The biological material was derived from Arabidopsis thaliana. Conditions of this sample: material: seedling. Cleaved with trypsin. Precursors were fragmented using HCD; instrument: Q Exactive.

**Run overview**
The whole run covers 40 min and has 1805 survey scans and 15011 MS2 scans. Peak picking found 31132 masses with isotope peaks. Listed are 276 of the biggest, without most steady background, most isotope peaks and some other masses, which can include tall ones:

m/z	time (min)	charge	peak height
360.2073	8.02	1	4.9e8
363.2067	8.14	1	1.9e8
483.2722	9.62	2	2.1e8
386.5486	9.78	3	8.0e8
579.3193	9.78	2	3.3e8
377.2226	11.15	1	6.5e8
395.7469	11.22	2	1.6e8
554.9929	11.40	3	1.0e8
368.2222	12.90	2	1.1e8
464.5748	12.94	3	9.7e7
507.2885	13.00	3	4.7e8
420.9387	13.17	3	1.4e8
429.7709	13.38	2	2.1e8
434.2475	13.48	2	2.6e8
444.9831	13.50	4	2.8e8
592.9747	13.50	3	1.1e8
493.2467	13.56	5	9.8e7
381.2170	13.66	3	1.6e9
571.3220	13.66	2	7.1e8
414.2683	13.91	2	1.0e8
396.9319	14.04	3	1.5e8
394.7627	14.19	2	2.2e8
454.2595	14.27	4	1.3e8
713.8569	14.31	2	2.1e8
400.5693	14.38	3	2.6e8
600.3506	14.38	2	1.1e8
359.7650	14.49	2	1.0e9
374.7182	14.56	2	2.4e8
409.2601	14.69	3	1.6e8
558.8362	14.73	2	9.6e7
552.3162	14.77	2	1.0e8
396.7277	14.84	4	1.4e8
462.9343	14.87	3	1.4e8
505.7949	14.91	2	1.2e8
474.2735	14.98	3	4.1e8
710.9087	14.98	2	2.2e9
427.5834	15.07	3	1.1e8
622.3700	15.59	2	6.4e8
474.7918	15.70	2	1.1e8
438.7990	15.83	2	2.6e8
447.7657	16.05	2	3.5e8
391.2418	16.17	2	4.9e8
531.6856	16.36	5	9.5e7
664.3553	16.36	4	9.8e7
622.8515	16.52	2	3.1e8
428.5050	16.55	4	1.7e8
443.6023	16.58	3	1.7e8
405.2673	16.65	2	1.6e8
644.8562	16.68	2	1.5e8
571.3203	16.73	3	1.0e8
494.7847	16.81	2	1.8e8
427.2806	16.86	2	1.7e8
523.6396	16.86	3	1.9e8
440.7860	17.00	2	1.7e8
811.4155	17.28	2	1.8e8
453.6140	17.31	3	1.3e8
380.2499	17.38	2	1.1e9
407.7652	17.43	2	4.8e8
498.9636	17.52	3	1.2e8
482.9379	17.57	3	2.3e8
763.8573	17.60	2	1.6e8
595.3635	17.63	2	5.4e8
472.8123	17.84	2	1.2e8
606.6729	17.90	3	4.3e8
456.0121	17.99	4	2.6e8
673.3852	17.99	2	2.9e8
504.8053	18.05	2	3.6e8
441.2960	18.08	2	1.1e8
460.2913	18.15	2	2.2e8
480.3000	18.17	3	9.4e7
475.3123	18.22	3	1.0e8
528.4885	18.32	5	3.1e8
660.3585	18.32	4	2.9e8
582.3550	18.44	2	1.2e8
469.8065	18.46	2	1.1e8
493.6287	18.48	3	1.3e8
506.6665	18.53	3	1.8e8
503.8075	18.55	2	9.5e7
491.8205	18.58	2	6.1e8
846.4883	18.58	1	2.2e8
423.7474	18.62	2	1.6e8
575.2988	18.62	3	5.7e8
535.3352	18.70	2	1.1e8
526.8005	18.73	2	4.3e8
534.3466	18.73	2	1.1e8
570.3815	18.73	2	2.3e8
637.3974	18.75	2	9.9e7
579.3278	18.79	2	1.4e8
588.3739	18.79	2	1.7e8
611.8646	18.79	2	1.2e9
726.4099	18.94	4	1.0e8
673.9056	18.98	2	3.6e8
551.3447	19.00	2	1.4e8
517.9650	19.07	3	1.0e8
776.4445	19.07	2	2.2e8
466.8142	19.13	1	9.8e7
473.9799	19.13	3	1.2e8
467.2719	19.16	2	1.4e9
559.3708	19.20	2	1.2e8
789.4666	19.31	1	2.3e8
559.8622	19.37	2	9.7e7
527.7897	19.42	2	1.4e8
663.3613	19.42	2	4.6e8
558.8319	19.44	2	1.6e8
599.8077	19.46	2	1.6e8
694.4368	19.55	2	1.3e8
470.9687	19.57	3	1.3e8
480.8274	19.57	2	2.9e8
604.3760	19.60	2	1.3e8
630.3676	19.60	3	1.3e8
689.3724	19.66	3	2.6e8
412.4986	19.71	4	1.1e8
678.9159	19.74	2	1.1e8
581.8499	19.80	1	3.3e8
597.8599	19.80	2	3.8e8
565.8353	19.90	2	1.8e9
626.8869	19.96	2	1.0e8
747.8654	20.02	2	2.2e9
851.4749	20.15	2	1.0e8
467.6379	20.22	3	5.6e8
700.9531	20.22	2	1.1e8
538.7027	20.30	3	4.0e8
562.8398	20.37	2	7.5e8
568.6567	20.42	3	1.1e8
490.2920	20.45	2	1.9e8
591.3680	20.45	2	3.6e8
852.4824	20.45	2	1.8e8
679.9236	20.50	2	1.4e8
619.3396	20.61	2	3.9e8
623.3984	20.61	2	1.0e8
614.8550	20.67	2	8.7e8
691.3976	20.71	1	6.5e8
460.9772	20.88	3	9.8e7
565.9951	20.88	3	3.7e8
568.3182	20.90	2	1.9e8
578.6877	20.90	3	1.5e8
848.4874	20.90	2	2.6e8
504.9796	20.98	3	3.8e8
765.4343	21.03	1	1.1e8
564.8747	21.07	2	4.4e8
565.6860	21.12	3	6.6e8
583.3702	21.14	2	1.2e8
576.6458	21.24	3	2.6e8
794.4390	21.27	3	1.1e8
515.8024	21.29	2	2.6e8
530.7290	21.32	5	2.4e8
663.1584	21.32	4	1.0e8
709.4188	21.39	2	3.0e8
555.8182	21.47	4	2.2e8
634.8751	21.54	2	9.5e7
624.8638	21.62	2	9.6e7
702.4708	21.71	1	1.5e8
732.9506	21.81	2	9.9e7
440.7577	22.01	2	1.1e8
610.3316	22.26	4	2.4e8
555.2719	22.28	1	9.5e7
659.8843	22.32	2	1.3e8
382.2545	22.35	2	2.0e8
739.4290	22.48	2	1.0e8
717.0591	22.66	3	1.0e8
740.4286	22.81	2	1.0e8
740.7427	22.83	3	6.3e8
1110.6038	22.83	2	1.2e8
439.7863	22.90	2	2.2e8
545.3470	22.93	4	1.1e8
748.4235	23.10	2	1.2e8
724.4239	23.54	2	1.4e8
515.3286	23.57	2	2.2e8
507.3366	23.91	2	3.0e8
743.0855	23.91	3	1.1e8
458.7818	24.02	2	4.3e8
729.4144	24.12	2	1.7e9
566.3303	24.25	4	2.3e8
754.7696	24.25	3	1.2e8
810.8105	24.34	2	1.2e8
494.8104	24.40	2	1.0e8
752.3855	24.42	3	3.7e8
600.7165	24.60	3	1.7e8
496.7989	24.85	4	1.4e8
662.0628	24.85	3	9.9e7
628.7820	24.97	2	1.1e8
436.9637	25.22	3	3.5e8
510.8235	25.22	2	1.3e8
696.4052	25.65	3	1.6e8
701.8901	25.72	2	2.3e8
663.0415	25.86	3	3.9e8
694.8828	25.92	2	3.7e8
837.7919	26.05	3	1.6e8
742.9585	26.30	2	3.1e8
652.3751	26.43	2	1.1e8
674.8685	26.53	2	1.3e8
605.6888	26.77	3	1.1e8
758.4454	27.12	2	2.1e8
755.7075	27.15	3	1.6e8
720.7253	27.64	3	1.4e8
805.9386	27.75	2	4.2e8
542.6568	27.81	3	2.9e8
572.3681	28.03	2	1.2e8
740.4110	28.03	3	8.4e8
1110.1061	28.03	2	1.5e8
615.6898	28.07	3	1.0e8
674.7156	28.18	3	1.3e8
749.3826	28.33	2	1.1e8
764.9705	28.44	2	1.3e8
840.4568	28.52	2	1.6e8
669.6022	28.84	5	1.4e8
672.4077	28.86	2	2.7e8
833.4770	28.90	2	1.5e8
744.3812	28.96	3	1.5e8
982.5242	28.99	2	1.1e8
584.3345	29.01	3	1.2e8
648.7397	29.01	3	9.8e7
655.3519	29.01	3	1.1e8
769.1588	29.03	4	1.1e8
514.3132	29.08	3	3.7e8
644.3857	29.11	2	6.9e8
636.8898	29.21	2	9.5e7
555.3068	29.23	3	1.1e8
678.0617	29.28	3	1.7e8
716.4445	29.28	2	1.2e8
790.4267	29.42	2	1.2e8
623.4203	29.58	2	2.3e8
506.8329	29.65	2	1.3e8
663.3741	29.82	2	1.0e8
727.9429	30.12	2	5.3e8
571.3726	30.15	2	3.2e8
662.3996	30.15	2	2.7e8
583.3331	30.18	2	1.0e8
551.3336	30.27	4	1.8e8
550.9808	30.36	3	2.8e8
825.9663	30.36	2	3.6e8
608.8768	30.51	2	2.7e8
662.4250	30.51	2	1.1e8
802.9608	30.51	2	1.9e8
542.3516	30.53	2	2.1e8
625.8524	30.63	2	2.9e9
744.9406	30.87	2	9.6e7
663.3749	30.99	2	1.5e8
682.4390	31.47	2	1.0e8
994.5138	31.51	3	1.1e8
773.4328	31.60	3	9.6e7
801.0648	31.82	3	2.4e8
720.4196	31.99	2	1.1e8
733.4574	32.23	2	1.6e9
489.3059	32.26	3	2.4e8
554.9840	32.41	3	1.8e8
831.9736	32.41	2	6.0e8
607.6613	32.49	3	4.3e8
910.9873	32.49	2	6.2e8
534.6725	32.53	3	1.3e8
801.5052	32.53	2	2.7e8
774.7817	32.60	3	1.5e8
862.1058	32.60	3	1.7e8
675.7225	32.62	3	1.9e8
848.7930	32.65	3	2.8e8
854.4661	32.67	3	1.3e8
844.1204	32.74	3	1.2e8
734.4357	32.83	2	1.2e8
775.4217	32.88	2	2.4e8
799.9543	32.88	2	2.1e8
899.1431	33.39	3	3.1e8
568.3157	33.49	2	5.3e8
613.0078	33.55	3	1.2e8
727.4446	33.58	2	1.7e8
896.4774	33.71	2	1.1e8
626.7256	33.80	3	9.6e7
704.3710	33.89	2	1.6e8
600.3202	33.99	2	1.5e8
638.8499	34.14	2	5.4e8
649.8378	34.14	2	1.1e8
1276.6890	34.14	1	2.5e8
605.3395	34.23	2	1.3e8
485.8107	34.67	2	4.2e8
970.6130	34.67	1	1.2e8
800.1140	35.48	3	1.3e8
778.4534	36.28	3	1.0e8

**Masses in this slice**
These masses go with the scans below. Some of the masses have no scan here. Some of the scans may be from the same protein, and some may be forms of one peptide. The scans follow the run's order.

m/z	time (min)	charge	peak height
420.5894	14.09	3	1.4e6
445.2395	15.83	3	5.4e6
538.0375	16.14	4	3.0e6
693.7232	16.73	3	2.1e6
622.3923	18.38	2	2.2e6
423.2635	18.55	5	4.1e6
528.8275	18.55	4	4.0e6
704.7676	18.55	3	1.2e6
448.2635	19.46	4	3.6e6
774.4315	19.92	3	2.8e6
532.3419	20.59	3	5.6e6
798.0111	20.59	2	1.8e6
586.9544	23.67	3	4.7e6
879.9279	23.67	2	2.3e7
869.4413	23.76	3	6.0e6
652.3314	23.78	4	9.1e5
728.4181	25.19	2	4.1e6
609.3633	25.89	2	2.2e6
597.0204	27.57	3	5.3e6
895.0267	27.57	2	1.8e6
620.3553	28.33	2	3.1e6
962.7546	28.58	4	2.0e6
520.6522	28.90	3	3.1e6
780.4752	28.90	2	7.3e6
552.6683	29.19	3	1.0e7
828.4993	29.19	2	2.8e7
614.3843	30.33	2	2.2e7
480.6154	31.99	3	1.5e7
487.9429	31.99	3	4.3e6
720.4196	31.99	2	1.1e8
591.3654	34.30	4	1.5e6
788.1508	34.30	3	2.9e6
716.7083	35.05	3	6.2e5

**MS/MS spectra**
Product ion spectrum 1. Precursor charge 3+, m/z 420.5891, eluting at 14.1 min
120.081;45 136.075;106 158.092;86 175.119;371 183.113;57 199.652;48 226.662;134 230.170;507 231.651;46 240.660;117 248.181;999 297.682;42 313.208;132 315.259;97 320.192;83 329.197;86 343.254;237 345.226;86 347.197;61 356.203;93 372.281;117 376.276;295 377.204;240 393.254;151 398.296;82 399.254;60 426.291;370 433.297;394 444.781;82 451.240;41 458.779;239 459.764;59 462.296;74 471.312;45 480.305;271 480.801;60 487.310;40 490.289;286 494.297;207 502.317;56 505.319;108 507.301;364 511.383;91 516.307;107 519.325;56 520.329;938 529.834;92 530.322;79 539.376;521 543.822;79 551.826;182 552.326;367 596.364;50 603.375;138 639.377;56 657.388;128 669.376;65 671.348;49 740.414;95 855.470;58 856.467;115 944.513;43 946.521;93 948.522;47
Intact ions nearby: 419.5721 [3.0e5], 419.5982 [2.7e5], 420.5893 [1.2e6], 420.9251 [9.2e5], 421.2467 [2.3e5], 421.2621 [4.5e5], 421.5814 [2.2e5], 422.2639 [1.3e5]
Sequence: [+229.1629]-M[+15.9949]ILHSGK[+229.1629]
Est. probability: 99%
Protein: Protein DCL homolog, chloroplastic (DCL, Q9C642)
Peak assignments: {"y1": 376.276, "y2": 433.297, "y3": 520.329, "y4": 657.388, "y4++": 329.197, "b1": 377.204, "b2": 490.289, "b3": 603.375, "y3-H2O": 502.317, "y4-H2O": 639.377, "y4-H2O++": 320.192, "b2-CH4SO": 426.291, "b3-CH4SO": 539.376, "a2": 462.296, "p-CH4SO+++": 399.254, "intact tag": 230.170}

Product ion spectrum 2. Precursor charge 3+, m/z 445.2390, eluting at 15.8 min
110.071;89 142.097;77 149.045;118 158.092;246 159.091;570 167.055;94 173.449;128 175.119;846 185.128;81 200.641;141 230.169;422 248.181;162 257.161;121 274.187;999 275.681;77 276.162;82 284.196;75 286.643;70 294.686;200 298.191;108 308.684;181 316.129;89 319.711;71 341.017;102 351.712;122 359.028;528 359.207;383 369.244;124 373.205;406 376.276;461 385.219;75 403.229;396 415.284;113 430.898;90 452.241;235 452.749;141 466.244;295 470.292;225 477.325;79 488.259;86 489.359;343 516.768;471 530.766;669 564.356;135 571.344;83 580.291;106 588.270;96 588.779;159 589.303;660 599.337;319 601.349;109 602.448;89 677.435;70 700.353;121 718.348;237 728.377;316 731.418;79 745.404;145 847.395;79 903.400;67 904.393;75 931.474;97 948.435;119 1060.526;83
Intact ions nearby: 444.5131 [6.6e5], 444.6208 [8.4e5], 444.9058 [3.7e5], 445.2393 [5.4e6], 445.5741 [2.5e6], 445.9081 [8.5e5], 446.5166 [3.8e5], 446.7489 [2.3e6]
Sequence: [+229.1629]-RTEEWEVR
Est. probability: 99%
Protein: Chloride channel protein CLC-a (CLC-A, P92941) (or a close relative)
Peak assignments: {"y1": 175.119, "y2": 274.187, "y3": 403.229, "y4": 589.303, "y5": 718.348, "y6": 847.395, "y7": 948.435, "b3++": 308.684, "b4": 745.404, "b4++": 373.205, "b5": 931.474, "b5++": 466.244, "b6": 1060.526, "b6++": 530.766, "y1-NH3": 158.092, "y2-NH3": 257.161, "y3-H2O": 385.219, "y4-NH3++": 286.643, "b2-NH3": 470.292, "b3-NH3": 599.337, "b4-NH3": 728.377, "int EW": 316.129, "Imm-W": 159.091, "intact tag": 230.169}

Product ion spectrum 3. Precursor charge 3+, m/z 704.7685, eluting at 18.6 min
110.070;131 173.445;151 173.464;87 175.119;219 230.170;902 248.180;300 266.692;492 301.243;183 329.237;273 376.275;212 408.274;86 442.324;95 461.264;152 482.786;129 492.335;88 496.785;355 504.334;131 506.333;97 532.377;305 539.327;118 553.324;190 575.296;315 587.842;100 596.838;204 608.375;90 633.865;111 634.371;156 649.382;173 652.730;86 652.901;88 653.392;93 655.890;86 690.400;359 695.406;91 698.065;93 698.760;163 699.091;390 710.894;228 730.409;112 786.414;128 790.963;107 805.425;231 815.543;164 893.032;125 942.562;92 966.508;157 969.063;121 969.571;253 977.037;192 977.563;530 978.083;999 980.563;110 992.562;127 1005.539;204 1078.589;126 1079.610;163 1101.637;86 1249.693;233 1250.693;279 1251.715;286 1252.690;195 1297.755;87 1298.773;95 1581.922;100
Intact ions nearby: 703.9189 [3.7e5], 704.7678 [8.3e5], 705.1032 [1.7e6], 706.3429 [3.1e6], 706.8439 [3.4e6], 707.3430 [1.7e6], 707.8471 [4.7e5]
Sequence: [+229.1629]-VK[+229.1629]EPVFGLHDK[+229.1629]R
Est. probability: 99%
Protein: Protein LURP-one-related 15 (At5g01750, Q9LZX1)
Peak assignments: {"y1": 175.119, "y2": 532.377, "y2++": 266.692, "y7": 1101.637, "y9": 1297.755, "y9++": 649.382, "b1": 329.237, "b3": 815.543, "b3++": 408.274, "b5++": 506.333, "b7++": 608.375, "b10++": 790.963, "a1": 301.243, "p-H2O+++": 698.760, "p-NH3+++": 699.091, "Imm-H": 110.070, "intact tag": 230.170}

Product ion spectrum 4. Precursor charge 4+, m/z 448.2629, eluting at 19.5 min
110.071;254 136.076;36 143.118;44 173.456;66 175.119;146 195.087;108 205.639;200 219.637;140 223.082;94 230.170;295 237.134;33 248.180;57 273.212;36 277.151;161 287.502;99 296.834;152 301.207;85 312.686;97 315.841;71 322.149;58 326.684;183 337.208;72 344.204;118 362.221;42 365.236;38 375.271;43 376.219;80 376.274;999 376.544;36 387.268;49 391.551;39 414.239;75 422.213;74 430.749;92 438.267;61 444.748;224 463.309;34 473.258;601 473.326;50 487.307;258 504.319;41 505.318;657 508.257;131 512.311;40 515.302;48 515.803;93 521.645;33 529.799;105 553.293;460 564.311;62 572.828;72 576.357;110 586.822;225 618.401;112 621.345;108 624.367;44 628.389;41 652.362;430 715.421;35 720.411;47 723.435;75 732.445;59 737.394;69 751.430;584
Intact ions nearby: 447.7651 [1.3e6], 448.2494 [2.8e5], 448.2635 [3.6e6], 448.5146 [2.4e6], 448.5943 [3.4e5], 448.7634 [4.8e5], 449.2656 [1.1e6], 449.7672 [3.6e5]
Sequence: [+229.1629]-AHDVVHGLNLEK[+229.1629]
Est. probability: 99%
Protein: K(+) efflux antiporter 1, chloroplastic (KEA1, Q9ZTZ7)
Peak assignments: {"y1": 376.274, "y2": 505.318, "y3": 618.401, "y4": 732.445, "b1": 301.207, "b2": 438.267, "b2++": 219.637, "b3": 553.293, "b3++": 277.151, "b4": 652.362, "b4++": 326.684, "b5": 751.430, "b5++": 376.219, "b6++": 444.748, "b6+++": 296.834, "b7++": 473.258, "b7+++": 315.841, "b8++": 529.799, "b9++": 586.822, "b9+++": 391.551, "y2-H2O": 487.307, "y4-NH3": 715.421, "a1": 273.212, "a4": 624.367, "a5": 723.435, "int HG": 195.087, "int VH": 237.134, "int HGLN": 422.213, "Imm-H": 110.071, "intact tag": 230.170}

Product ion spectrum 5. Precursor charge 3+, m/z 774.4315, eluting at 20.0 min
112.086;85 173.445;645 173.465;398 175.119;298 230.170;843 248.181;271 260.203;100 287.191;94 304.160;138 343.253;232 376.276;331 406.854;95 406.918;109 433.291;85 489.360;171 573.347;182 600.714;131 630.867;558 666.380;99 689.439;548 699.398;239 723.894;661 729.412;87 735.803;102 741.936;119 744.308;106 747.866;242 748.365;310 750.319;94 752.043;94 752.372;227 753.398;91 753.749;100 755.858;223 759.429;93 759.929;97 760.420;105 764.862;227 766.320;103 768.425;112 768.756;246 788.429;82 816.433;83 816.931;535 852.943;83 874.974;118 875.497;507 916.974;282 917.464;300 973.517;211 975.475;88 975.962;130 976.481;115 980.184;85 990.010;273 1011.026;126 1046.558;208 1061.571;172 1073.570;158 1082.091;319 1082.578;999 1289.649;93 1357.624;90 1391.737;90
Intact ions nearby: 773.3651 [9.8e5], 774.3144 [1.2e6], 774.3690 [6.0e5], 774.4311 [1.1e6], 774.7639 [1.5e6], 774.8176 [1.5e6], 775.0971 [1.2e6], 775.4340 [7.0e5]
Sequence: [+229.1629]-LTETNK[+229.1629]DADADAEIK[+229.1629]
Est. probability: 99%
Protein: hypothetical protein (At3g24570, A0A7G2ERS1)
Peak assignments: {"y1": 376.276, "y2": 489.360, "y4": 689.439, "y6": 875.497, "y8": 1061.571, "y12++": 874.974, "y14++": 990.010, "b1": 343.253, "b3": 573.347, "b5": 788.429, "b7++": 630.867, "b8++": 666.380, "b9++": 723.894, "b10++": 759.429, "b11++": 816.931, "b13++": 916.974, "b14++": 973.517, "p-H2O+++": 768.425, "p-NH3+++": 768.756, "intact tag": 230.170, "b10++ isotope": 759.929}

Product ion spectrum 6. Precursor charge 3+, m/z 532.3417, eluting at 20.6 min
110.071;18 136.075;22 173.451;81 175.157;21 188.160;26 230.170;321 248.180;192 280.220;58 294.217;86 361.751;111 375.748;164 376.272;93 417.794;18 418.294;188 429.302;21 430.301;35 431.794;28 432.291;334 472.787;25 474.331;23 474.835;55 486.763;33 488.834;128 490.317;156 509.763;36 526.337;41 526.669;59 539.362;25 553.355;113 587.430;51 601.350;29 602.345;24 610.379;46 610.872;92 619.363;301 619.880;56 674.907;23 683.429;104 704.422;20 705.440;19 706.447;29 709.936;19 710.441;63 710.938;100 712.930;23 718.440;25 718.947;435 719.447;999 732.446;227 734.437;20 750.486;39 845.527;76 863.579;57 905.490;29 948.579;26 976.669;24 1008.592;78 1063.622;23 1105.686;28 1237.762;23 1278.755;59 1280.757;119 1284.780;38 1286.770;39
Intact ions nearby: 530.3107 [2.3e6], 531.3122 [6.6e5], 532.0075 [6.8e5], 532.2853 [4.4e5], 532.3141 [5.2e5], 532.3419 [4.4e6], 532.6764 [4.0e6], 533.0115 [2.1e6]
Sequence: [+229.1629]-K[+229.1629]YLIENK[+229.1629]
Est. probability: 99%
Protein: Pyruvate dehydrogenase E1 component subunit alpha (AT9943_LOCUS7, A0A7G2DRX4)
Peak assignments: {"y1": 376.272, "y2": 490.317, "y3": 619.363, "y4": 732.446, "y5": 845.527, "y6": 1008.592, "b1": 587.430, "b1++": 294.217, "b2": 750.486, "b2++": 375.748, "b3": 863.579, "b3++": 432.291, "b4": 976.669, "b4++": 488.834, "b5": 1105.686, "b5++": 553.355, "b6++": 610.379, "y3-H2O": 601.350, "y3-NH3": 602.345, "p-H2O+++": 526.337, "p-NH3+++": 526.669, "Imm-Y": 136.075, "intact tag": 230.170}

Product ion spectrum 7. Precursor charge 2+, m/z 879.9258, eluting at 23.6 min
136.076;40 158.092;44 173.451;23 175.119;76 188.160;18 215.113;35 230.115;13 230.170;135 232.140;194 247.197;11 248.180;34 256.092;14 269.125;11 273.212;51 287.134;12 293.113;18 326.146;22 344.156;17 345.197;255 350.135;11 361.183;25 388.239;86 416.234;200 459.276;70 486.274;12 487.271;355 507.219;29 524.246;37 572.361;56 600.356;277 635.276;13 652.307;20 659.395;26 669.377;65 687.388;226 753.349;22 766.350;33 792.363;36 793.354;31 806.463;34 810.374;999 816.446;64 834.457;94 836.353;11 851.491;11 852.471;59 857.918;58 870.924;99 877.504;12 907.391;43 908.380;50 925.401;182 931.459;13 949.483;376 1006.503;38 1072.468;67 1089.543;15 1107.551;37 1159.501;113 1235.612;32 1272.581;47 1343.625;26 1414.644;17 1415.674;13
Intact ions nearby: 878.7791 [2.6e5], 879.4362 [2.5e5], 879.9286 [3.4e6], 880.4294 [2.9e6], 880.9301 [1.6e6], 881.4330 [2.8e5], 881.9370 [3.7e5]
Sequence: [+229.1629]-DAALSFN[+0.9840]GTQYEGR
Est. probability: 99%
Protein: Pyruvate dehydrogenase E1 component subunit alpha (AT9943_LOCUS7, A0A7G2DRX4)
Peak assignments: {"y1": 175.119, "y2": 232.140, "y3": 361.183, "y4": 524.246, "y5": 652.307, "y6": 753.349, "y7": 810.374, "y8": 925.401, "y9": 1072.468, "y10": 1159.501, "y11": 1272.581, "y12": 1343.625, "b1": 345.197, "b2": 416.234, "b3": 487.271, "b4": 600.356, "b5": 687.388, "b6": 834.457, "b7": 949.483, "b8": 1006.503, "b9": 1107.551, "b10": 1235.612, "y1-NH3": 158.092, "y2-NH3": 215.113, "y3-NH3": 344.156, "y4-NH3": 507.219, "y5-NH3": 635.276, "y7-H2O": 792.363, "y7-NH3": 793.354, "y8-H2O": 907.391, "y8-NH3": 908.380, "b5-H2O": 669.377, "b6-H2O": 816.446, "b9-H2O": 1089.543, "a2": 388.239, "a3": 459.276, "a4": 572.361, "a5": 659.395, "a6": 806.463, "p-H2O++": 870.924, "int TQ": 230.115, "int GTQ-H2O": 269.125, "int GTQ": 287.134, "int YE": 293.113, "int SFN[+0.9840]": 350.135, "Imm-Y": 136.076, "intact tag": 230.170}

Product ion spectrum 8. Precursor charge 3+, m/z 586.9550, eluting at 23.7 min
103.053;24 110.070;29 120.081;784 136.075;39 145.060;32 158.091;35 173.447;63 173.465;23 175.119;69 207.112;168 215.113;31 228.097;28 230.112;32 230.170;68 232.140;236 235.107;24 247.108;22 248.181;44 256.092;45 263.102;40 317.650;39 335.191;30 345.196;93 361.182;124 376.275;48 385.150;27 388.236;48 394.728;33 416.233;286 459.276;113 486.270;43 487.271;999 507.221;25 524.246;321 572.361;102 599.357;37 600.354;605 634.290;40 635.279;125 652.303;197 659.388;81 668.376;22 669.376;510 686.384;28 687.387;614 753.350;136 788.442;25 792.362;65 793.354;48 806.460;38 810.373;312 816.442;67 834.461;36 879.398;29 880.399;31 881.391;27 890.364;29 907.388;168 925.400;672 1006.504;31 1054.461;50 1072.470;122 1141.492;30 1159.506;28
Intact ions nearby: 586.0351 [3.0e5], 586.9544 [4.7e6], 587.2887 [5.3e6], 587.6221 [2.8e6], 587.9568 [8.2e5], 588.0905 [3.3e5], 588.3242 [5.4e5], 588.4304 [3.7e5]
The same neutral mass as scan 7, in a different charge state and at about the same time. Shared peaks include that scan's y3, y4, y5, y6, y7, y8, y9 and y10.
Sequence: [+229.1629]-DAALSFN[+0.9840]GTQYEGR
Est. probability: 99%
Protein: Pyruvate dehydrogenase E1 component subunit alpha (AT9943_LOCUS7, A0A7G2DRX4)
Peak assignments: {"y1": 175.119, "y2": 232.140, "y3": 361.182, "y4": 524.246, "y5": 652.303, "y6": 753.350, "y7": 810.373, "y8": 925.400, "y9": 1072.470, "y10": 1159.506, "b1": 345.196, "b2": 416.233, "b3": 487.271, "b4": 600.354, "b5": 687.387, "b6": 834.461, "b8": 1006.504, "y1-NH3": 158.091, "y2-NH3": 215.113, "y4-NH3": 507.221, "y5-H2O": 634.290, "y5-NH3": 635.279, "y5-H2O++": 317.650, "y7-H2O": 792.362, "y7-NH3": 793.354, "y8-H2O": 907.388, "y9-H2O": 1054.461, "y10-H2O": 1141.492, "b5-H2O": 669.376, "b6-H2O": 816.442, "a2": 388.236, "a3": 459.276, "a4": 572.361, "a5": 659.388, "a6": 806.460, "int SF-CO": 207.112, "int TQ": 230.112, "int SF": 235.107, "int FN[+0.9840]": 263.102, "Imm-F": 120.081, "Imm-Y": 136.075, "intact tag": 230.170}

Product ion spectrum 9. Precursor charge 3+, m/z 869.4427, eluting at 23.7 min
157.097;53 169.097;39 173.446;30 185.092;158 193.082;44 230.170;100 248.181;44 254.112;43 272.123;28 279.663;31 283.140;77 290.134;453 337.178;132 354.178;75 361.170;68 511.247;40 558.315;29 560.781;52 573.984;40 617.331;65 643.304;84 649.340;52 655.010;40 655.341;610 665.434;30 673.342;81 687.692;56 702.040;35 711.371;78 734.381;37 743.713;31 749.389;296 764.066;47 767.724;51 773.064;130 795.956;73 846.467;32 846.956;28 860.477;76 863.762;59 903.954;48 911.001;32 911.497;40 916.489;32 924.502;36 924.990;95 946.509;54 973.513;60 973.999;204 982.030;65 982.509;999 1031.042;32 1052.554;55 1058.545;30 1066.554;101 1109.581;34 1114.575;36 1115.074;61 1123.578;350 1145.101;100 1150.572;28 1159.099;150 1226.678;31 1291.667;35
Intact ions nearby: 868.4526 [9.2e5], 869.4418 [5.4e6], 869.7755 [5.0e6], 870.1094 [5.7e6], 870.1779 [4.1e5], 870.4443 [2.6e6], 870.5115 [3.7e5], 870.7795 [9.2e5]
Sequence: [+229.1629]-GRDDFSNVLK[+229.1629]EEDPANAPSS
Est. probability: 99%
Protein: AIG2-like protein B (AIG2LB, Q9FIX1)
Peak assignments: {"y2": 193.082, "y3": 290.134, "y4": 361.170, "y7": 643.304, "b3": 558.315, "b3++": 279.663, "b4": 673.342, "b4++": 337.178, "b7++": 511.247, "b8++": 560.781, "b9++": 617.331, "b10++": 795.956, "b11++": 860.477, "b12++": 924.990, "b13++": 982.509, "b14++": 1031.042, "b15++": 1066.554, "b16++": 1123.578, "b17++": 1159.099, "y3-H2O": 272.123, "b4-H2O": 655.341, "b12-NH3++": 916.489, "b13-H2O++": 973.513, "b13-NH3++": 973.999, "b16-H2O++": 1114.575, "b16-NH3++": 1115.074, "b17-NH3++": 1150.572, "p-NH3+++": 863.762, "int PS-CO": 157.097, "int PA": 169.097, "int PS": 185.092, "int PAN": 283.140, "int PANA": 354.178, "intact tag": 230.170}

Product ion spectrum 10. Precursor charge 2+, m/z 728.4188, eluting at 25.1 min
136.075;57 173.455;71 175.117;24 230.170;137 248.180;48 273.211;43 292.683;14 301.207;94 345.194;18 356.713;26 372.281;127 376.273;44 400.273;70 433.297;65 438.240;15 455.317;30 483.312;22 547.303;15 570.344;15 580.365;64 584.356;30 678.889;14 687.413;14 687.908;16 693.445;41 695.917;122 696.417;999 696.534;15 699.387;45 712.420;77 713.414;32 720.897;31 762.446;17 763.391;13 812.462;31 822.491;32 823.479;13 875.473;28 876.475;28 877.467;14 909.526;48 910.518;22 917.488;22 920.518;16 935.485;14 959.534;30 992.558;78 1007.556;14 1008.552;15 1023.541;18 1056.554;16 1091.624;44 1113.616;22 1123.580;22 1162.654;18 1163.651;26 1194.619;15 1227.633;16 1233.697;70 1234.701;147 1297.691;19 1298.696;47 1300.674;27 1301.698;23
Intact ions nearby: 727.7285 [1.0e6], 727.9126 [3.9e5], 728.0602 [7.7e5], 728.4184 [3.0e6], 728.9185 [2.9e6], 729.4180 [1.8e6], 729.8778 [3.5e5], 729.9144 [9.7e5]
Sequence: [+229.1629]-AVM[+15.9949]SELFGK[+229.1629]
Est. probability: 99%
Protein: Pyruvate dehydrogenase E1 component subunit alpha (AT9943_LOCUS7, A0A7G2DRX4)
Peak assignments: {"y1": 376.273, "y2": 433.297, "y3": 580.365, "y4": 693.445, "y5": 822.491, "y6": 909.526, "y7": 1056.554, "b1": 301.207, "b2": 400.273, "b3": 547.303, "b5": 763.391, "b6": 876.475, "b7": 1023.541, "y7-CH4SO": 992.558, "y8-CH4SO": 1091.624, "b3-CH4SO": 483.312, "b4-CH4SO": 570.344, "b5-CH4SO": 699.387, "b7-CH4SO": 959.534, "a1": 273.211, "a2": 372.281, "p-CH4SO++": 696.417, "intact tag": 230.170}

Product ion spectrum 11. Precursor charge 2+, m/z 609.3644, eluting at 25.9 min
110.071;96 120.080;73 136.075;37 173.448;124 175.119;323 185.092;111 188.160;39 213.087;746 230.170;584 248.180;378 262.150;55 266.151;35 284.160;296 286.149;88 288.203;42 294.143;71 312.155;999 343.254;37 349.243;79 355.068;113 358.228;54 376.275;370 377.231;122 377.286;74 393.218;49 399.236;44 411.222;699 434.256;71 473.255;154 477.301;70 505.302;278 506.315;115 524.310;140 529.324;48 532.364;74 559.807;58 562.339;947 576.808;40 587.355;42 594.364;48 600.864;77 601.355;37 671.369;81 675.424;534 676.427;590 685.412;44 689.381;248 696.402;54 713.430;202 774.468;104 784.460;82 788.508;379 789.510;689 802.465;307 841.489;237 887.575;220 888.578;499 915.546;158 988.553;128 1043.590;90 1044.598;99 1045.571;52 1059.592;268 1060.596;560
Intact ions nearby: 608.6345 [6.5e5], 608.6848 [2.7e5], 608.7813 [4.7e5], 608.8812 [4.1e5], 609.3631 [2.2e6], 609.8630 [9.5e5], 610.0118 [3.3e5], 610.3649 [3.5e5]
Sequence: [+229.1629]-FGAPSLLQR
Est. probability: 99%
Protein: cDNA-5-encoded protein (Q38810)
Peak assignments: {"y1": 175.119, "y6": 713.430, "y7": 784.460, "y8": 841.489, "b2": 434.256, "b3": 505.302, "b5": 689.381, "b6": 802.465, "b7": 915.546, "b8": 1043.590, "y2-NH3": 286.149, "y3-NH3": 399.236, "y6-NH3": 696.402, "b5-H2O": 671.369, "a1": 349.243, "a3": 477.301, "a6": 774.468, "Imm-F": 120.080, "intact tag": 230.170, "b8 isotope": 1044.598}

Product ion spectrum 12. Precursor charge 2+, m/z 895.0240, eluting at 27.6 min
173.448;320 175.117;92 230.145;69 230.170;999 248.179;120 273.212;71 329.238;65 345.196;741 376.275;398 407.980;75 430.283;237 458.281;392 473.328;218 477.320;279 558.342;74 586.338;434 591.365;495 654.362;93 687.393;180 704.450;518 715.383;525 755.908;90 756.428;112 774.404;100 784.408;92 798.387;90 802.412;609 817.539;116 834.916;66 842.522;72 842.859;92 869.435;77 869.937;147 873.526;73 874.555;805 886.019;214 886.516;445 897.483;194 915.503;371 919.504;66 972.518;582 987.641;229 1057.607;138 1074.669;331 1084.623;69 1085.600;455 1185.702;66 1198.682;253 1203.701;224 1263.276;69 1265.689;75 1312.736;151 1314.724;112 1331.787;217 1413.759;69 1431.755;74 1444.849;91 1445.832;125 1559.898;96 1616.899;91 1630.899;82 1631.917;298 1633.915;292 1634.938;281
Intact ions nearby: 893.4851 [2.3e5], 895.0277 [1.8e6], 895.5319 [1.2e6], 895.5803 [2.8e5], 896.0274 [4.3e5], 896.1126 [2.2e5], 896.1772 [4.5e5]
Sequence: [+229.1629]-DIQESIGIINTK[+229.1629]
Est. probability: 99%
Protein: Aldehyde dehydrogenase family 3 member F1 (ALDH3F1, Q70E96)
Peak assignments: {"y1": 376.275, "y2": 477.320, "y3": 591.365, "y4": 704.450, "y5": 817.539, "y6": 874.555, "y7": 987.641, "y8": 1074.669, "y9": 1203.701, "y10": 1331.787, "y11": 1444.849, "b1": 345.196, "b2": 458.281, "b3": 586.338, "b4": 715.383, "b5": 802.412, "b6": 915.503, "b7": 972.518, "b8": 1085.600, "b9": 1198.682, "b10": 1312.736, "b11": 1413.759, "y9-H2O": 1185.702, "b5-H2O": 784.408, "b6-H2O": 897.483, "a2": 430.283, "a3": 558.342, "a8": 1057.607, "p-H2O++": 886.019, "p-NH3++": 886.516, "intact tag": 230.170}

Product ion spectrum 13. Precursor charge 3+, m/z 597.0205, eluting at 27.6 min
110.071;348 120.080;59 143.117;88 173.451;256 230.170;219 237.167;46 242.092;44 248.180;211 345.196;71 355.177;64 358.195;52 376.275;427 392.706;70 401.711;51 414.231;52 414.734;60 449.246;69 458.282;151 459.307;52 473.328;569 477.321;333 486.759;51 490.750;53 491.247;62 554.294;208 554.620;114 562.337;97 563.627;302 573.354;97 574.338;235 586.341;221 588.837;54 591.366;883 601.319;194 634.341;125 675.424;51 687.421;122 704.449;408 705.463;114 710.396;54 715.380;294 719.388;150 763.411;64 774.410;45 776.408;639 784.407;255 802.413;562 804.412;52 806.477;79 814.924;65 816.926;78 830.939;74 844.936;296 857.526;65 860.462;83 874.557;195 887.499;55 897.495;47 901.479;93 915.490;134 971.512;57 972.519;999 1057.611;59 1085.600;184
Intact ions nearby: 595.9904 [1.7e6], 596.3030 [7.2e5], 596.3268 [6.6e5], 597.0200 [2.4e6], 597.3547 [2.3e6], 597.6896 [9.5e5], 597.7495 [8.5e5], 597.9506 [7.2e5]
Same neutral mass as scan 12, at another charge and at about the same time. Recurring here: that scan's b6, b7, b8, y1, y2, y3, y4 and y6.
Sequence: [+229.1629]-DIQESIGIINTK[+229.1629]
Est. probability: 99%
Protein: Aldehyde dehydrogenase family 3 member F1 (ALDH3F1, Q70E96)
Peak assignments: {"y1": 376.275, "y2": 477.321, "y3": 591.366, "y4": 704.449, "y6": 874.557, "b1": 345.196, "b2": 458.282, "b3": 586.341, "b4": 715.380, "b5": 802.413, "b6": 915.490, "b7": 972.519, "b8": 1085.600, "y2-H2O": 459.307, "y3-H2O": 573.354, "y3-NH3": 574.338, "y4-NH3": 687.421, "y6-NH3": 857.526, "b5-H2O": 784.407, "b6-H2O": 897.495, "a6": 887.499, "a8": 1057.611, "intact tag": 230.170}

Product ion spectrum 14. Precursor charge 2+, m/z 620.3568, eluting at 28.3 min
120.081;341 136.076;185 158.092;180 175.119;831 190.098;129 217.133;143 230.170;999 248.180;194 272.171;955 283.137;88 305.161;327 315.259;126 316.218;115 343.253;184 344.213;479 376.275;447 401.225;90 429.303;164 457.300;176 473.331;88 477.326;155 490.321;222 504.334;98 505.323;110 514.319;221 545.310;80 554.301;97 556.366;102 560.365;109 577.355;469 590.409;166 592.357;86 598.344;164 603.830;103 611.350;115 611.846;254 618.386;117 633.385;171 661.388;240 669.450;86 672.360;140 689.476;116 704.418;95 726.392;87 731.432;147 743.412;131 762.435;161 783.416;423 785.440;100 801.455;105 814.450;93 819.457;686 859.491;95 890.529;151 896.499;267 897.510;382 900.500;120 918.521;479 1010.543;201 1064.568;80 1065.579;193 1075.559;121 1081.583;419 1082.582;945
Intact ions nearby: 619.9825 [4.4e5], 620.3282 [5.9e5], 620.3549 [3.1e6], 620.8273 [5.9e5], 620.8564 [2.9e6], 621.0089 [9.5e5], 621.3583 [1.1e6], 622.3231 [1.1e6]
Sequence: [+229.1629]-NIGFTGVFR
Est. probability: 99%
Protein: Synaptotagmin-5 (SYT5, Q8L706) (or a close relative)
Peak assignments: {"y1": 175.119, "y6": 726.392, "y7": 783.416, "y8": 896.499, "b1": 344.213, "b2": 457.300, "b3": 514.319, "b4": 661.388, "b5": 762.435, "b6": 819.457, "b7": 918.521, "y1-NH3": 158.092, "y2-NH3": 305.161, "a1": 316.218, "a2": 429.303, "a7": 890.529, "p-H2O++": 611.350, "p-NH3++": 611.846, "Imm-F": 120.081, "intact tag": 230.170}

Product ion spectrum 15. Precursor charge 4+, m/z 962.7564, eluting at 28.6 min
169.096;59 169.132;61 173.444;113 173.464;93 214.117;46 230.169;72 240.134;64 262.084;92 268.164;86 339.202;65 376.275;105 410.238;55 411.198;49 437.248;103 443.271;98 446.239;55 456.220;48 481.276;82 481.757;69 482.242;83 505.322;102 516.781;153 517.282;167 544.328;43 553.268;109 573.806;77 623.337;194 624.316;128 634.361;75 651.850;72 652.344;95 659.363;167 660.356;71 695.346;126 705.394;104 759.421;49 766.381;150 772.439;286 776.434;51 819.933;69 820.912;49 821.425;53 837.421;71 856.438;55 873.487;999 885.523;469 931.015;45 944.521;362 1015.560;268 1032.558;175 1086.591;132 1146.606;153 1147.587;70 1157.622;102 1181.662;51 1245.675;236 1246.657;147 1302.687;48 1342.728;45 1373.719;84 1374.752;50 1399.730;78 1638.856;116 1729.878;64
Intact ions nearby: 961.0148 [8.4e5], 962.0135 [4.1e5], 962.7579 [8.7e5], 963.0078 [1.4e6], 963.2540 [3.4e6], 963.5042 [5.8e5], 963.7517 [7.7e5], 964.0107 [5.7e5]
Sequence: [+229.1629]-NVTDLIM[+15.9949]NVGAGGGGGAPVAAAAPAAGGGAAAAAPAAEEK[+229.1629]
Est. probability: 99%
Protein: Pyruvate dehydrogenase E1 component subunit alpha (AT9943_LOCUS7, A0A7G2DRX4)
Peak assignments: {"y1": 376.275, "y2": 505.322, "y3": 634.361, "y4": 705.394, "y5": 776.434, "y6": 873.487, "y6++": 437.248, "y7": 944.521, "y8": 1015.560, "y9": 1086.591, "y10": 1157.622, "y13": 1342.728, "y14": 1399.730, "y17": 1638.856, "y17++": 819.933, "b3": 544.328, "b4": 659.363, "b5": 772.439, "b6": 885.523, "b7": 1032.558, "b8": 1146.606, "b9": 1245.675, "b10": 1302.687, "b11": 1373.719, "b17": 1729.878, "int AP": 169.096, "int NV": 214.117, "int AAP": 240.134, "int M[+15.9949]N": 262.084, "int APV": 268.164, "int APVA": 339.202, "int PVAAA": 410.238, "int PAAGGG": 411.198, "int PVAAAA": 481.276, "intact tag": 230.169}

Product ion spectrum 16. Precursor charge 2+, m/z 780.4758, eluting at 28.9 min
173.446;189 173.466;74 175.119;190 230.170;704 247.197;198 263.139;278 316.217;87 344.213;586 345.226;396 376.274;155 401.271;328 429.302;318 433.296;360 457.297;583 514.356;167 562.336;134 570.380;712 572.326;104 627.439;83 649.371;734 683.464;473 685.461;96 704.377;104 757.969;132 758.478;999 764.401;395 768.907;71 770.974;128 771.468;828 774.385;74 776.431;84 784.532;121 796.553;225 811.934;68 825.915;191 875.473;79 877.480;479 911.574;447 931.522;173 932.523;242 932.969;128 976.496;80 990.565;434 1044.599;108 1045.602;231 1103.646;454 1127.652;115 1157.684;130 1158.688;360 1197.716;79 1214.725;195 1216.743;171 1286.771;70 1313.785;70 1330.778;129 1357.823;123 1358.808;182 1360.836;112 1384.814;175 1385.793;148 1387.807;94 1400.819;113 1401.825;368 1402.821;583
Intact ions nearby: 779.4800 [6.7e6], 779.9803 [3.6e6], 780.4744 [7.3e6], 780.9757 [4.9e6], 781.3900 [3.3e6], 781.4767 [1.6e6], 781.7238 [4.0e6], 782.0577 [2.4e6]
Sequence: [+229.1629]-NILLLDSEGK[+229.1629]
Est. probability: 99%
Protein: Coatomer subunit zeta-3 (At4g08520, Q8H1F4) (or a close relative)
Peak assignments: {"y1": 376.274, "y2": 433.296, "y3": 562.336, "y4": 649.371, "y5": 764.401, "y6": 877.480, "y7": 990.565, "y8": 1103.646, "y9": 1216.743, "b1": 344.213, "b2": 457.297, "b3": 570.380, "b4": 683.464, "b5": 796.553, "b6": 911.574, "b8": 1127.652, "a1": 316.217, "a2": 429.302, "p-H2O++": 771.468, "intact tag": 230.170}

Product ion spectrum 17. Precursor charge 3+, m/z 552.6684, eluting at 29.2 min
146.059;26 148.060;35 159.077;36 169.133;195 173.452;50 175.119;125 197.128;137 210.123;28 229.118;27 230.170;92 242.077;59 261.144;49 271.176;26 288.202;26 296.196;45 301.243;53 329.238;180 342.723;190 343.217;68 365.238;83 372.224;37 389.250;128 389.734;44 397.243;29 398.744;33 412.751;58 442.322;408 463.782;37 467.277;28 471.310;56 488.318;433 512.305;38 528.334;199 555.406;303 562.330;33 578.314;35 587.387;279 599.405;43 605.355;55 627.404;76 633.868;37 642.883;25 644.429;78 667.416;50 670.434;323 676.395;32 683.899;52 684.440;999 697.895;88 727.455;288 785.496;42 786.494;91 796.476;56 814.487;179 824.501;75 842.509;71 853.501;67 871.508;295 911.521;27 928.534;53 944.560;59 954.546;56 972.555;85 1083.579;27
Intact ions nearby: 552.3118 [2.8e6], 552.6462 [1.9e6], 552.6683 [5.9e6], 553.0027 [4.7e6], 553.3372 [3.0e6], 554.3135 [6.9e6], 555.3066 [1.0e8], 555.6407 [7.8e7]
Sequence: [+229.1629]-VLLDGSGTPVVTLR
Est. probability: 99%
Protein: Protein LURP-one-related 15 (At5g01750, Q9LZX1)
Peak assignments: {"y1": 175.119, "y2": 288.202, "y3": 389.250, "y4": 488.318, "y5": 587.387, "y6": 684.440, "y6++": 342.723, "y8": 842.509, "b1": 329.238, "b2": 442.322, "b3": 555.406, "b4": 670.434, "b5": 727.455, "b6": 814.487, "b7": 871.508, "b8": 972.555, "y2-NH3": 271.176, "y3-NH3": 372.224, "y6-NH3": 667.416, "y8-H2O": 824.501, "y8-H2O++": 412.751, "y11-H2O": 1083.579, "b6-H2O": 796.476, "b7-H2O": 853.501, "b8-H2O": 954.546, "a1": 301.243, "a6": 786.494, "a8": 944.560, "int GT": 159.077, "int PV-CO": 169.133, "int PV": 197.128, "int LD": 229.118, "int PVV": 296.196, "int TPVV": 397.243, "intact tag": 230.170}

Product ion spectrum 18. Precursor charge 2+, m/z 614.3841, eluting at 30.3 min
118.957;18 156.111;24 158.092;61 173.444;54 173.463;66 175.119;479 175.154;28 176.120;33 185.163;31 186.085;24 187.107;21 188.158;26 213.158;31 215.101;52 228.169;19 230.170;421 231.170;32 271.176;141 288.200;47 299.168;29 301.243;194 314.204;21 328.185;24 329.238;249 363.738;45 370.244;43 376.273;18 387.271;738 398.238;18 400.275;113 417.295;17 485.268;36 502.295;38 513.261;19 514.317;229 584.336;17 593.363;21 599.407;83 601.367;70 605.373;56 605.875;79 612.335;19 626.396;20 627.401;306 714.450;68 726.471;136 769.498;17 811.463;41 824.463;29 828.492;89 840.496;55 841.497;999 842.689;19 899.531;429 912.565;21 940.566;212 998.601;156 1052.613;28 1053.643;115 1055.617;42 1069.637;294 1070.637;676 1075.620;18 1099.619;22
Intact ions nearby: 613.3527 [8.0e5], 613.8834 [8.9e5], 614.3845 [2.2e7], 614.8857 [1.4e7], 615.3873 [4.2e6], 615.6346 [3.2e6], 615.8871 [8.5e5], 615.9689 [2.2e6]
Sequence: [+229.1629]-VANIVDVLR
Est. probability: 99%
Protein: Chloride channel protein CLC-a (CLC-A, P92941)
Peak assignments: {"y1": 175.119, "y2": 288.200, "y3": 387.271, "y4": 502.295, "y5": 601.367, "y6": 714.450, "y7": 828.492, "y8": 899.531, "b1": 329.238, "b2": 400.275, "b3": 514.317, "b4": 627.401, "b5": 726.471, "b6": 841.497, "b7": 940.566, "b8": 1053.643, "y1-NH3": 158.092, "y2-NH3": 271.176, "y3-NH3": 370.244, "y4-NH3": 485.268, "y5-NH3": 584.336, "y7-NH3": 811.463, "b6-NH3": 824.463, "a1": 301.243, "a4": 599.407, "a7": 912.565, "p-H2O++": 605.373, "p-NH3++": 605.875, "int IV-CO": 185.163, "int AN": 186.085, "int VD-CO": 187.107, "int IV": 213.158, "int VD": 215.101, "int ANI": 299.168, "int IVD": 328.185, "int ANIV": 398.238, "intact tag": 230.170, "y1 isotope": 176.120}

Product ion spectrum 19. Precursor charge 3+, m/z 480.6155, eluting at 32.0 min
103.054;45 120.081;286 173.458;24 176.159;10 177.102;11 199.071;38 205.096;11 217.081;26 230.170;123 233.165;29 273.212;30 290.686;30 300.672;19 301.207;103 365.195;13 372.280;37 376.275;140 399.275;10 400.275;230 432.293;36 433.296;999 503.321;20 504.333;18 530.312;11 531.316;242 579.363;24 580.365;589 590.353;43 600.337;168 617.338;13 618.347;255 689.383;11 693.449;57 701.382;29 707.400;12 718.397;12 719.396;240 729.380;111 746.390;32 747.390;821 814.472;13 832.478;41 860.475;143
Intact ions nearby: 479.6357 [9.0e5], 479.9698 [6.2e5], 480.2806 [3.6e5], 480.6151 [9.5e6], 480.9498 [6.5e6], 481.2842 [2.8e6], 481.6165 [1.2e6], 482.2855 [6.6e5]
Against scan 10, this peptide measures about 16.00 Da lighter. The peaks in common include that scan's b1, b2, y1, y2, y3 and y4. Shifted by that mass: scan 10's b3 to 531.316, b5 to 747.390, b6 to 860.475.
Sequence: [+229.1629]-AVMSELFGK[+229.1629]
Est. probability: 99%
Protein: Pyruvate dehydrogenase E1 component subunit alpha (AT9943_LOCUS7, A0A7G2DRX4)
Peak assignments: {"y1": 376.275, "y2": 433.296, "y3": 580.365, "y3++": 290.686, "y4": 693.449, "b1": 301.207, "b2": 400.275, "b3": 531.316, "b4": 618.347, "b5": 747.390, "b6": 860.475, "b4-H2O": 600.337, "b5-H2O": 729.380, "a1": 273.212, "a2": 372.280, "a3": 503.321, "a4": 590.353, "a5": 719.396, "a6": 832.478, "int FG-CO": 177.102, "int SE-H2O": 199.071, "int FG": 205.096, "int SE": 217.081, "Imm-F": 120.081, "intact tag": 230.170}

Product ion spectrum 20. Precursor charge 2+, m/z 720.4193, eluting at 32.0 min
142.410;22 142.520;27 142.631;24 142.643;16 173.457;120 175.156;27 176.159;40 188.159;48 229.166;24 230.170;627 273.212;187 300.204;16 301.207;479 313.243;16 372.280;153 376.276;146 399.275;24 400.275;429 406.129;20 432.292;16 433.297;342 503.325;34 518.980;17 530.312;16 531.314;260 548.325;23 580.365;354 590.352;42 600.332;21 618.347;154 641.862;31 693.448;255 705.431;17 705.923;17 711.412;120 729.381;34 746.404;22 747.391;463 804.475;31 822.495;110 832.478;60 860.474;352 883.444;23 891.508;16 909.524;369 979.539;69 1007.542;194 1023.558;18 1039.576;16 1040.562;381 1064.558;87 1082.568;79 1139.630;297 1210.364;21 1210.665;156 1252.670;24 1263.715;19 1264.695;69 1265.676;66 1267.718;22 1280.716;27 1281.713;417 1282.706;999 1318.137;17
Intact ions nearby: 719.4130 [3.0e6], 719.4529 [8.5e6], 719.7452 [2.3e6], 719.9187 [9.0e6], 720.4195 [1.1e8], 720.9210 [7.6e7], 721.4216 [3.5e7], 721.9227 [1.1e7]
Same neutral mass as scan 19, at another charge and at about the same time. Shared peaks include scan 19's b3, b4, b5, b6, y1, y2, y3 and y4.
Sequence: [+229.1629]-AVMSELFGK[+229.1629]
Est. probability: 99%
Protein: Pyruvate dehydrogenase E1 component subunit alpha (AT9943_LOCUS7, A0A7G2DRX4)
Peak assignments: {"y1": 376.276, "y2": 433.297, "y3": 580.365, "y4": 693.448, "y5": 822.495, "y6": 909.524, "y7": 1040.562, "y8": 1139.630, "b1": 301.207, "b2": 400.275, "b3": 531.314, "b4": 618.347, "b5": 747.391, "b6": 860.474, "b7": 1007.542, "b8": 1064.558, "y5-H2O": 804.475, "y6-H2O": 891.508, "b4-H2O": 600.332, "b5-H2O": 729.381, "a1": 273.212, "a2": 372.280, "a3": 503.325, "a4": 590.352, "a6": 832.478, "p-H2O++": 711.412, "intact tag": 230.170}

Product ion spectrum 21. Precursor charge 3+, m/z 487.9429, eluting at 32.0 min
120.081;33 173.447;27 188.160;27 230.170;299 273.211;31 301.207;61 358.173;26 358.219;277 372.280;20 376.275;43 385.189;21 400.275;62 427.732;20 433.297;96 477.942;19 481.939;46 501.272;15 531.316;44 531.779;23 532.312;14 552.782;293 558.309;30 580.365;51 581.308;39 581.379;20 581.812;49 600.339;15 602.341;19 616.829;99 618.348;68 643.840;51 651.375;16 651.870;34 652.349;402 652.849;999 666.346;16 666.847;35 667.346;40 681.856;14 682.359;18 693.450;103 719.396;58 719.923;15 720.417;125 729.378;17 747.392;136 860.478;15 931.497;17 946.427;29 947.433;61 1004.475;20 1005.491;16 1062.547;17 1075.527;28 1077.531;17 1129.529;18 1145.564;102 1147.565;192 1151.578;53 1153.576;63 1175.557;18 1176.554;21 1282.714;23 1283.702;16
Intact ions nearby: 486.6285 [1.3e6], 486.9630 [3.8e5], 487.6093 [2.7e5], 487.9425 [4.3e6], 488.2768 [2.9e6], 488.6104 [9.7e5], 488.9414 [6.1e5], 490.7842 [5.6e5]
Sequence: no peptide assigned

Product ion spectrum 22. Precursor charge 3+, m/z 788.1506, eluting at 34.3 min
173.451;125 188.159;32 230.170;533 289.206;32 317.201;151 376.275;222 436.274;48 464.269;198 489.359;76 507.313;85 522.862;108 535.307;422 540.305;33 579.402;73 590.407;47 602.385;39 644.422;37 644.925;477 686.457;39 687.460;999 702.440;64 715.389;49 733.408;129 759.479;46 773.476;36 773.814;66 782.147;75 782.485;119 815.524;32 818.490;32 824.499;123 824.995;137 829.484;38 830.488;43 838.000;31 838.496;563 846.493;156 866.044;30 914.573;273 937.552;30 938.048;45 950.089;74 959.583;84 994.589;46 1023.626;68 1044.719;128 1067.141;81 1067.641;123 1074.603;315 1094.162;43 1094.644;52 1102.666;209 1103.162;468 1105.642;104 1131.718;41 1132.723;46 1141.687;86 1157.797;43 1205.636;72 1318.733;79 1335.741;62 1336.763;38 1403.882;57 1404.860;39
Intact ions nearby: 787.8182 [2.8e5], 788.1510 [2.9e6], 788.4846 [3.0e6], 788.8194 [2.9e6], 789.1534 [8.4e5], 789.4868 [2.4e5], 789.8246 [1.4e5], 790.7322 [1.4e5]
Sequence: [+229.1629]-SFAPTLIDMLK[+229.1629]PTIK[+229.1629]
Est. probability: 99%
Protein: Aldehyde dehydrogenase family 3 member F1 (ALDH3F1, Q70E96)
Peak assignments: {"y1": 376.275, "y2": 489.359, "y3": 590.407, "y4": 687.460, "y5": 1044.719, "y5++": 522.862, "y6": 1157.797, "y6++": 579.402, "y7++": 644.925, "y8": 1403.882, "y8++": 702.440, "y10++": 815.524, "y11++": 866.044, "y12++": 914.573, "y13++": 950.089, "y14++": 1023.626, "b1": 317.201, "b2": 464.269, "b3": 535.307, "b5": 733.408, "b6": 846.493, "b7": 959.583, "b8": 1074.603, "b9": 1205.636, "b10": 1318.733, "b11++": 838.496, "b13++": 937.552, "b11-H2O++": 829.484, "a1": 289.206, "a2": 436.274, "a3": 507.313, "p-H2O+++": 782.147, "int PTLID": 540.305, "int MLK[+229.1629]": 602.385, "intact tag": 230.170, "p-H2O+++ isotope": 782.485, "b13++ isotope": 938.048}

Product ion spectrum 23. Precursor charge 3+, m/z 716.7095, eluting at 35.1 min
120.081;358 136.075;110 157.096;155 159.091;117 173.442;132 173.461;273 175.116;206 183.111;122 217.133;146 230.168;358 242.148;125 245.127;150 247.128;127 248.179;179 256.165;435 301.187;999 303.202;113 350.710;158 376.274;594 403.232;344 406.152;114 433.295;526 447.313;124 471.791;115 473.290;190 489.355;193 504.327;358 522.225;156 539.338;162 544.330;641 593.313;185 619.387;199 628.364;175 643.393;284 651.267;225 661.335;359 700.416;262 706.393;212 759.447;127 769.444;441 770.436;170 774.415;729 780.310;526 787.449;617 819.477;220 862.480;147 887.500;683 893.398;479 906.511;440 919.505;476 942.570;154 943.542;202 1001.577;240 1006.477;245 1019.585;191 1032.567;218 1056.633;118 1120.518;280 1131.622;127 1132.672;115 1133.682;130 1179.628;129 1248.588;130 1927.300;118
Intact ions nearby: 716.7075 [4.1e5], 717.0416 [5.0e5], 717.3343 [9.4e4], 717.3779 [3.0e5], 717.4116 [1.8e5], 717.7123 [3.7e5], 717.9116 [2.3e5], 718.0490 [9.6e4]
Sequence: [+229.1629]-ATAAVGSLQNLIEEW[+31.9898]ER
Est. probability: 90%
Protein: Peptidyl-prolyl cis-trans isomerase CYP26-2, chloroplastic (CYP26-2, F4HTT6)
Peak assignments: {"y1": 175.116, "y3": 522.225, "y4": 651.267, "y5": 780.310, "y6": 893.398, "y7": 1006.477, "y8": 1120.518, "y9": 1248.588, "b3": 473.290, "b4": 544.330, "b5": 643.393, "b6": 700.416, "b7": 787.449, "b7-H2O": 769.444, "a7": 759.447, "int AAV": 242.148, "Imm-W": 159.091, "intact tag": 230.168}

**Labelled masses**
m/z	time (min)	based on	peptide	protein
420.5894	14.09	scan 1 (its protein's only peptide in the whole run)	[+229.1629]-M[+15.9949]ILHSGK[+229.1629]	DCL (rests on one peptide)
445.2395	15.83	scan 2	[+229.1629]-RTEEWEVR	CLC-A (or a close relative)
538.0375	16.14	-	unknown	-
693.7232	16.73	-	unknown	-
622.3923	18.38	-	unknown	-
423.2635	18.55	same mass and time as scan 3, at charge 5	[+229.1629]-VK[+229.1629]EPVFGLHDK[+229.1629]R	At5g01750
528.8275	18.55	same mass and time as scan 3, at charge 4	[+229.1629]-VK[+229.1629]EPVFGLHDK[+229.1629]R	At5g01750
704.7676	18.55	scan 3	[+229.1629]-VK[+229.1629]EPVFGLHDK[+229.1629]R	At5g01750
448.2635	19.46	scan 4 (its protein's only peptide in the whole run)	[+229.1629]-AHDVVHGLNLEK[+229.1629]	KEA1 (rests on one peptide)
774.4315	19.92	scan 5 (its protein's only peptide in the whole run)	[+229.1629]-LTETNK[+229.1629]DADADAEIK[+229.1629]	hypothetical protein (A0A7G2ERS1) (rests on one peptide)
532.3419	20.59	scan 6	[+229.1629]-K[+229.1629]YLIENK[+229.1629]	Pyruvate dehydrogenase E1 component subunit alpha (A0A7G2DRX4)
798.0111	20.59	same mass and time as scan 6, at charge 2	[+229.1629]-K[+229.1629]YLIENK[+229.1629]	Pyruvate dehydrogenase E1 component subunit alpha (A0A7G2DRX4)
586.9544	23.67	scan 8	[+229.1629]-DAALSFN[+0.9840]GTQYEGR	Pyruvate dehydrogenase E1 component subunit alpha (A0A7G2DRX4)
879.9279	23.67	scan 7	[+229.1629]-DAALSFN[+0.9840]GTQYEGR	Pyruvate dehydrogenase E1 component subunit alpha (A0A7G2DRX4)
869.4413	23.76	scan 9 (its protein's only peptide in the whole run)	[+229.1629]-GRDDFSNVLK[+229.1629]EEDPANAPSS	AIG2LB (rests on one peptide)
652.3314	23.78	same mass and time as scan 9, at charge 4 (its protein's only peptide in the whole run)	[+229.1629]-GRDDFSNVLK[+229.1629]EEDPANAPSS	AIG2LB (rests on one peptide)
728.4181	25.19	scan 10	[+229.1629]-AVM[+15.9949]SELFGK[+229.1629]	Pyruvate dehydrogenase E1 component subunit alpha (A0A7G2DRX4)
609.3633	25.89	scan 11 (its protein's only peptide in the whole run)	[+229.1629]-FGAPSLLQR	cDNA-5-encoded protein (Q38810) (rests on one peptide)
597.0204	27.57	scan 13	[+229.1629]-DIQESIGIINTK[+229.1629]	ALDH3F1
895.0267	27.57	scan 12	[+229.1629]-DIQESIGIINTK[+229.1629]	ALDH3F1
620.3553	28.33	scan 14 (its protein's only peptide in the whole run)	[+229.1629]-NIGFTGVFR	SYT5 (or a close relative) (rests on one peptide)
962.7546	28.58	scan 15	[+229.1629]-NVTDLIM[+15.9949]NVGAGGGGGAPVAAAAPAAGGGAAAAAPAAEEK[+229.1629]	Pyruvate dehydrogenase E1 component subunit alpha (A0A7G2DRX4)
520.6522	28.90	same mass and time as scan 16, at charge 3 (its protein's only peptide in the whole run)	[+229.1629]-NILLLDSEGK[+229.1629]	At4g08520 (or a close relative) (rests on one peptide)
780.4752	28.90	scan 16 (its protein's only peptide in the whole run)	[+229.1629]-NILLLDSEGK[+229.1629]	At4g08520 (or a close relative) (rests on one peptide)
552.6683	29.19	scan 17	[+229.1629]-VLLDGSGTPVVTLR	At5g01750
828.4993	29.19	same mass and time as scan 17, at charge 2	[+229.1629]-VLLDGSGTPVVTLR	At5g01750
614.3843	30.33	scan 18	[+229.1629]-VANIVDVLR	CLC-A
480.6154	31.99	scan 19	[+229.1629]-AVMSELFGK[+229.1629]	Pyruvate dehydrogenase E1 component subunit alpha (A0A7G2DRX4)
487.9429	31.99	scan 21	unknown	-
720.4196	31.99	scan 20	[+229.1629]-AVMSELFGK[+229.1629]	Pyruvate dehydrogenase E1 component subunit alpha (A0A7G2DRX4)
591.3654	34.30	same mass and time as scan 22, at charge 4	[+229.1629]-SFAPTLIDMLK[+229.1629]PTIK[+229.1629]	ALDH3F1
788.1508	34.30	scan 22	[+229.1629]-SFAPTLIDMLK[+229.1629]PTIK[+229.1629]	ALDH3F1
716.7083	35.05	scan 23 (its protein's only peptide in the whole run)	[+229.1629]-ATAAVGSLQNLIEEW[+31.9898]ER	CYP26-2 (rests on one peptide)

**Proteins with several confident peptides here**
- Scans 2 and 18: 2 peptides of Chloride channel protein CLC-a (CLC-A, P92941). These scans cover residues 608-616 and 661-668 of its 775 residues. 1 of the peptides could also come from a close relative.
- Scans 3 and 17: 2 peptides of Protein LURP-one-related 15 (At5g01750, Q9LZX1). These scans cover residues 67-92 of its 217 residues.
- Scans 6, 7, 8, 10, 15, 19 and 20: 4 peptides of Pyruvate dehydrogenase E1 component subunit alpha (AT9943_LOCUS7, A0A7G2DRX4). These scans cover residues 55-94, 266-274, 463-469 and 809-822 of its 835 residues.
- Scans 12, 13 and 22: 2 peptides of Aldehyde dehydrogenase family 3 member F1 (ALDH3F1, Q70E96). These scans cover residues 263-277 and 359-370 of its 484 residues.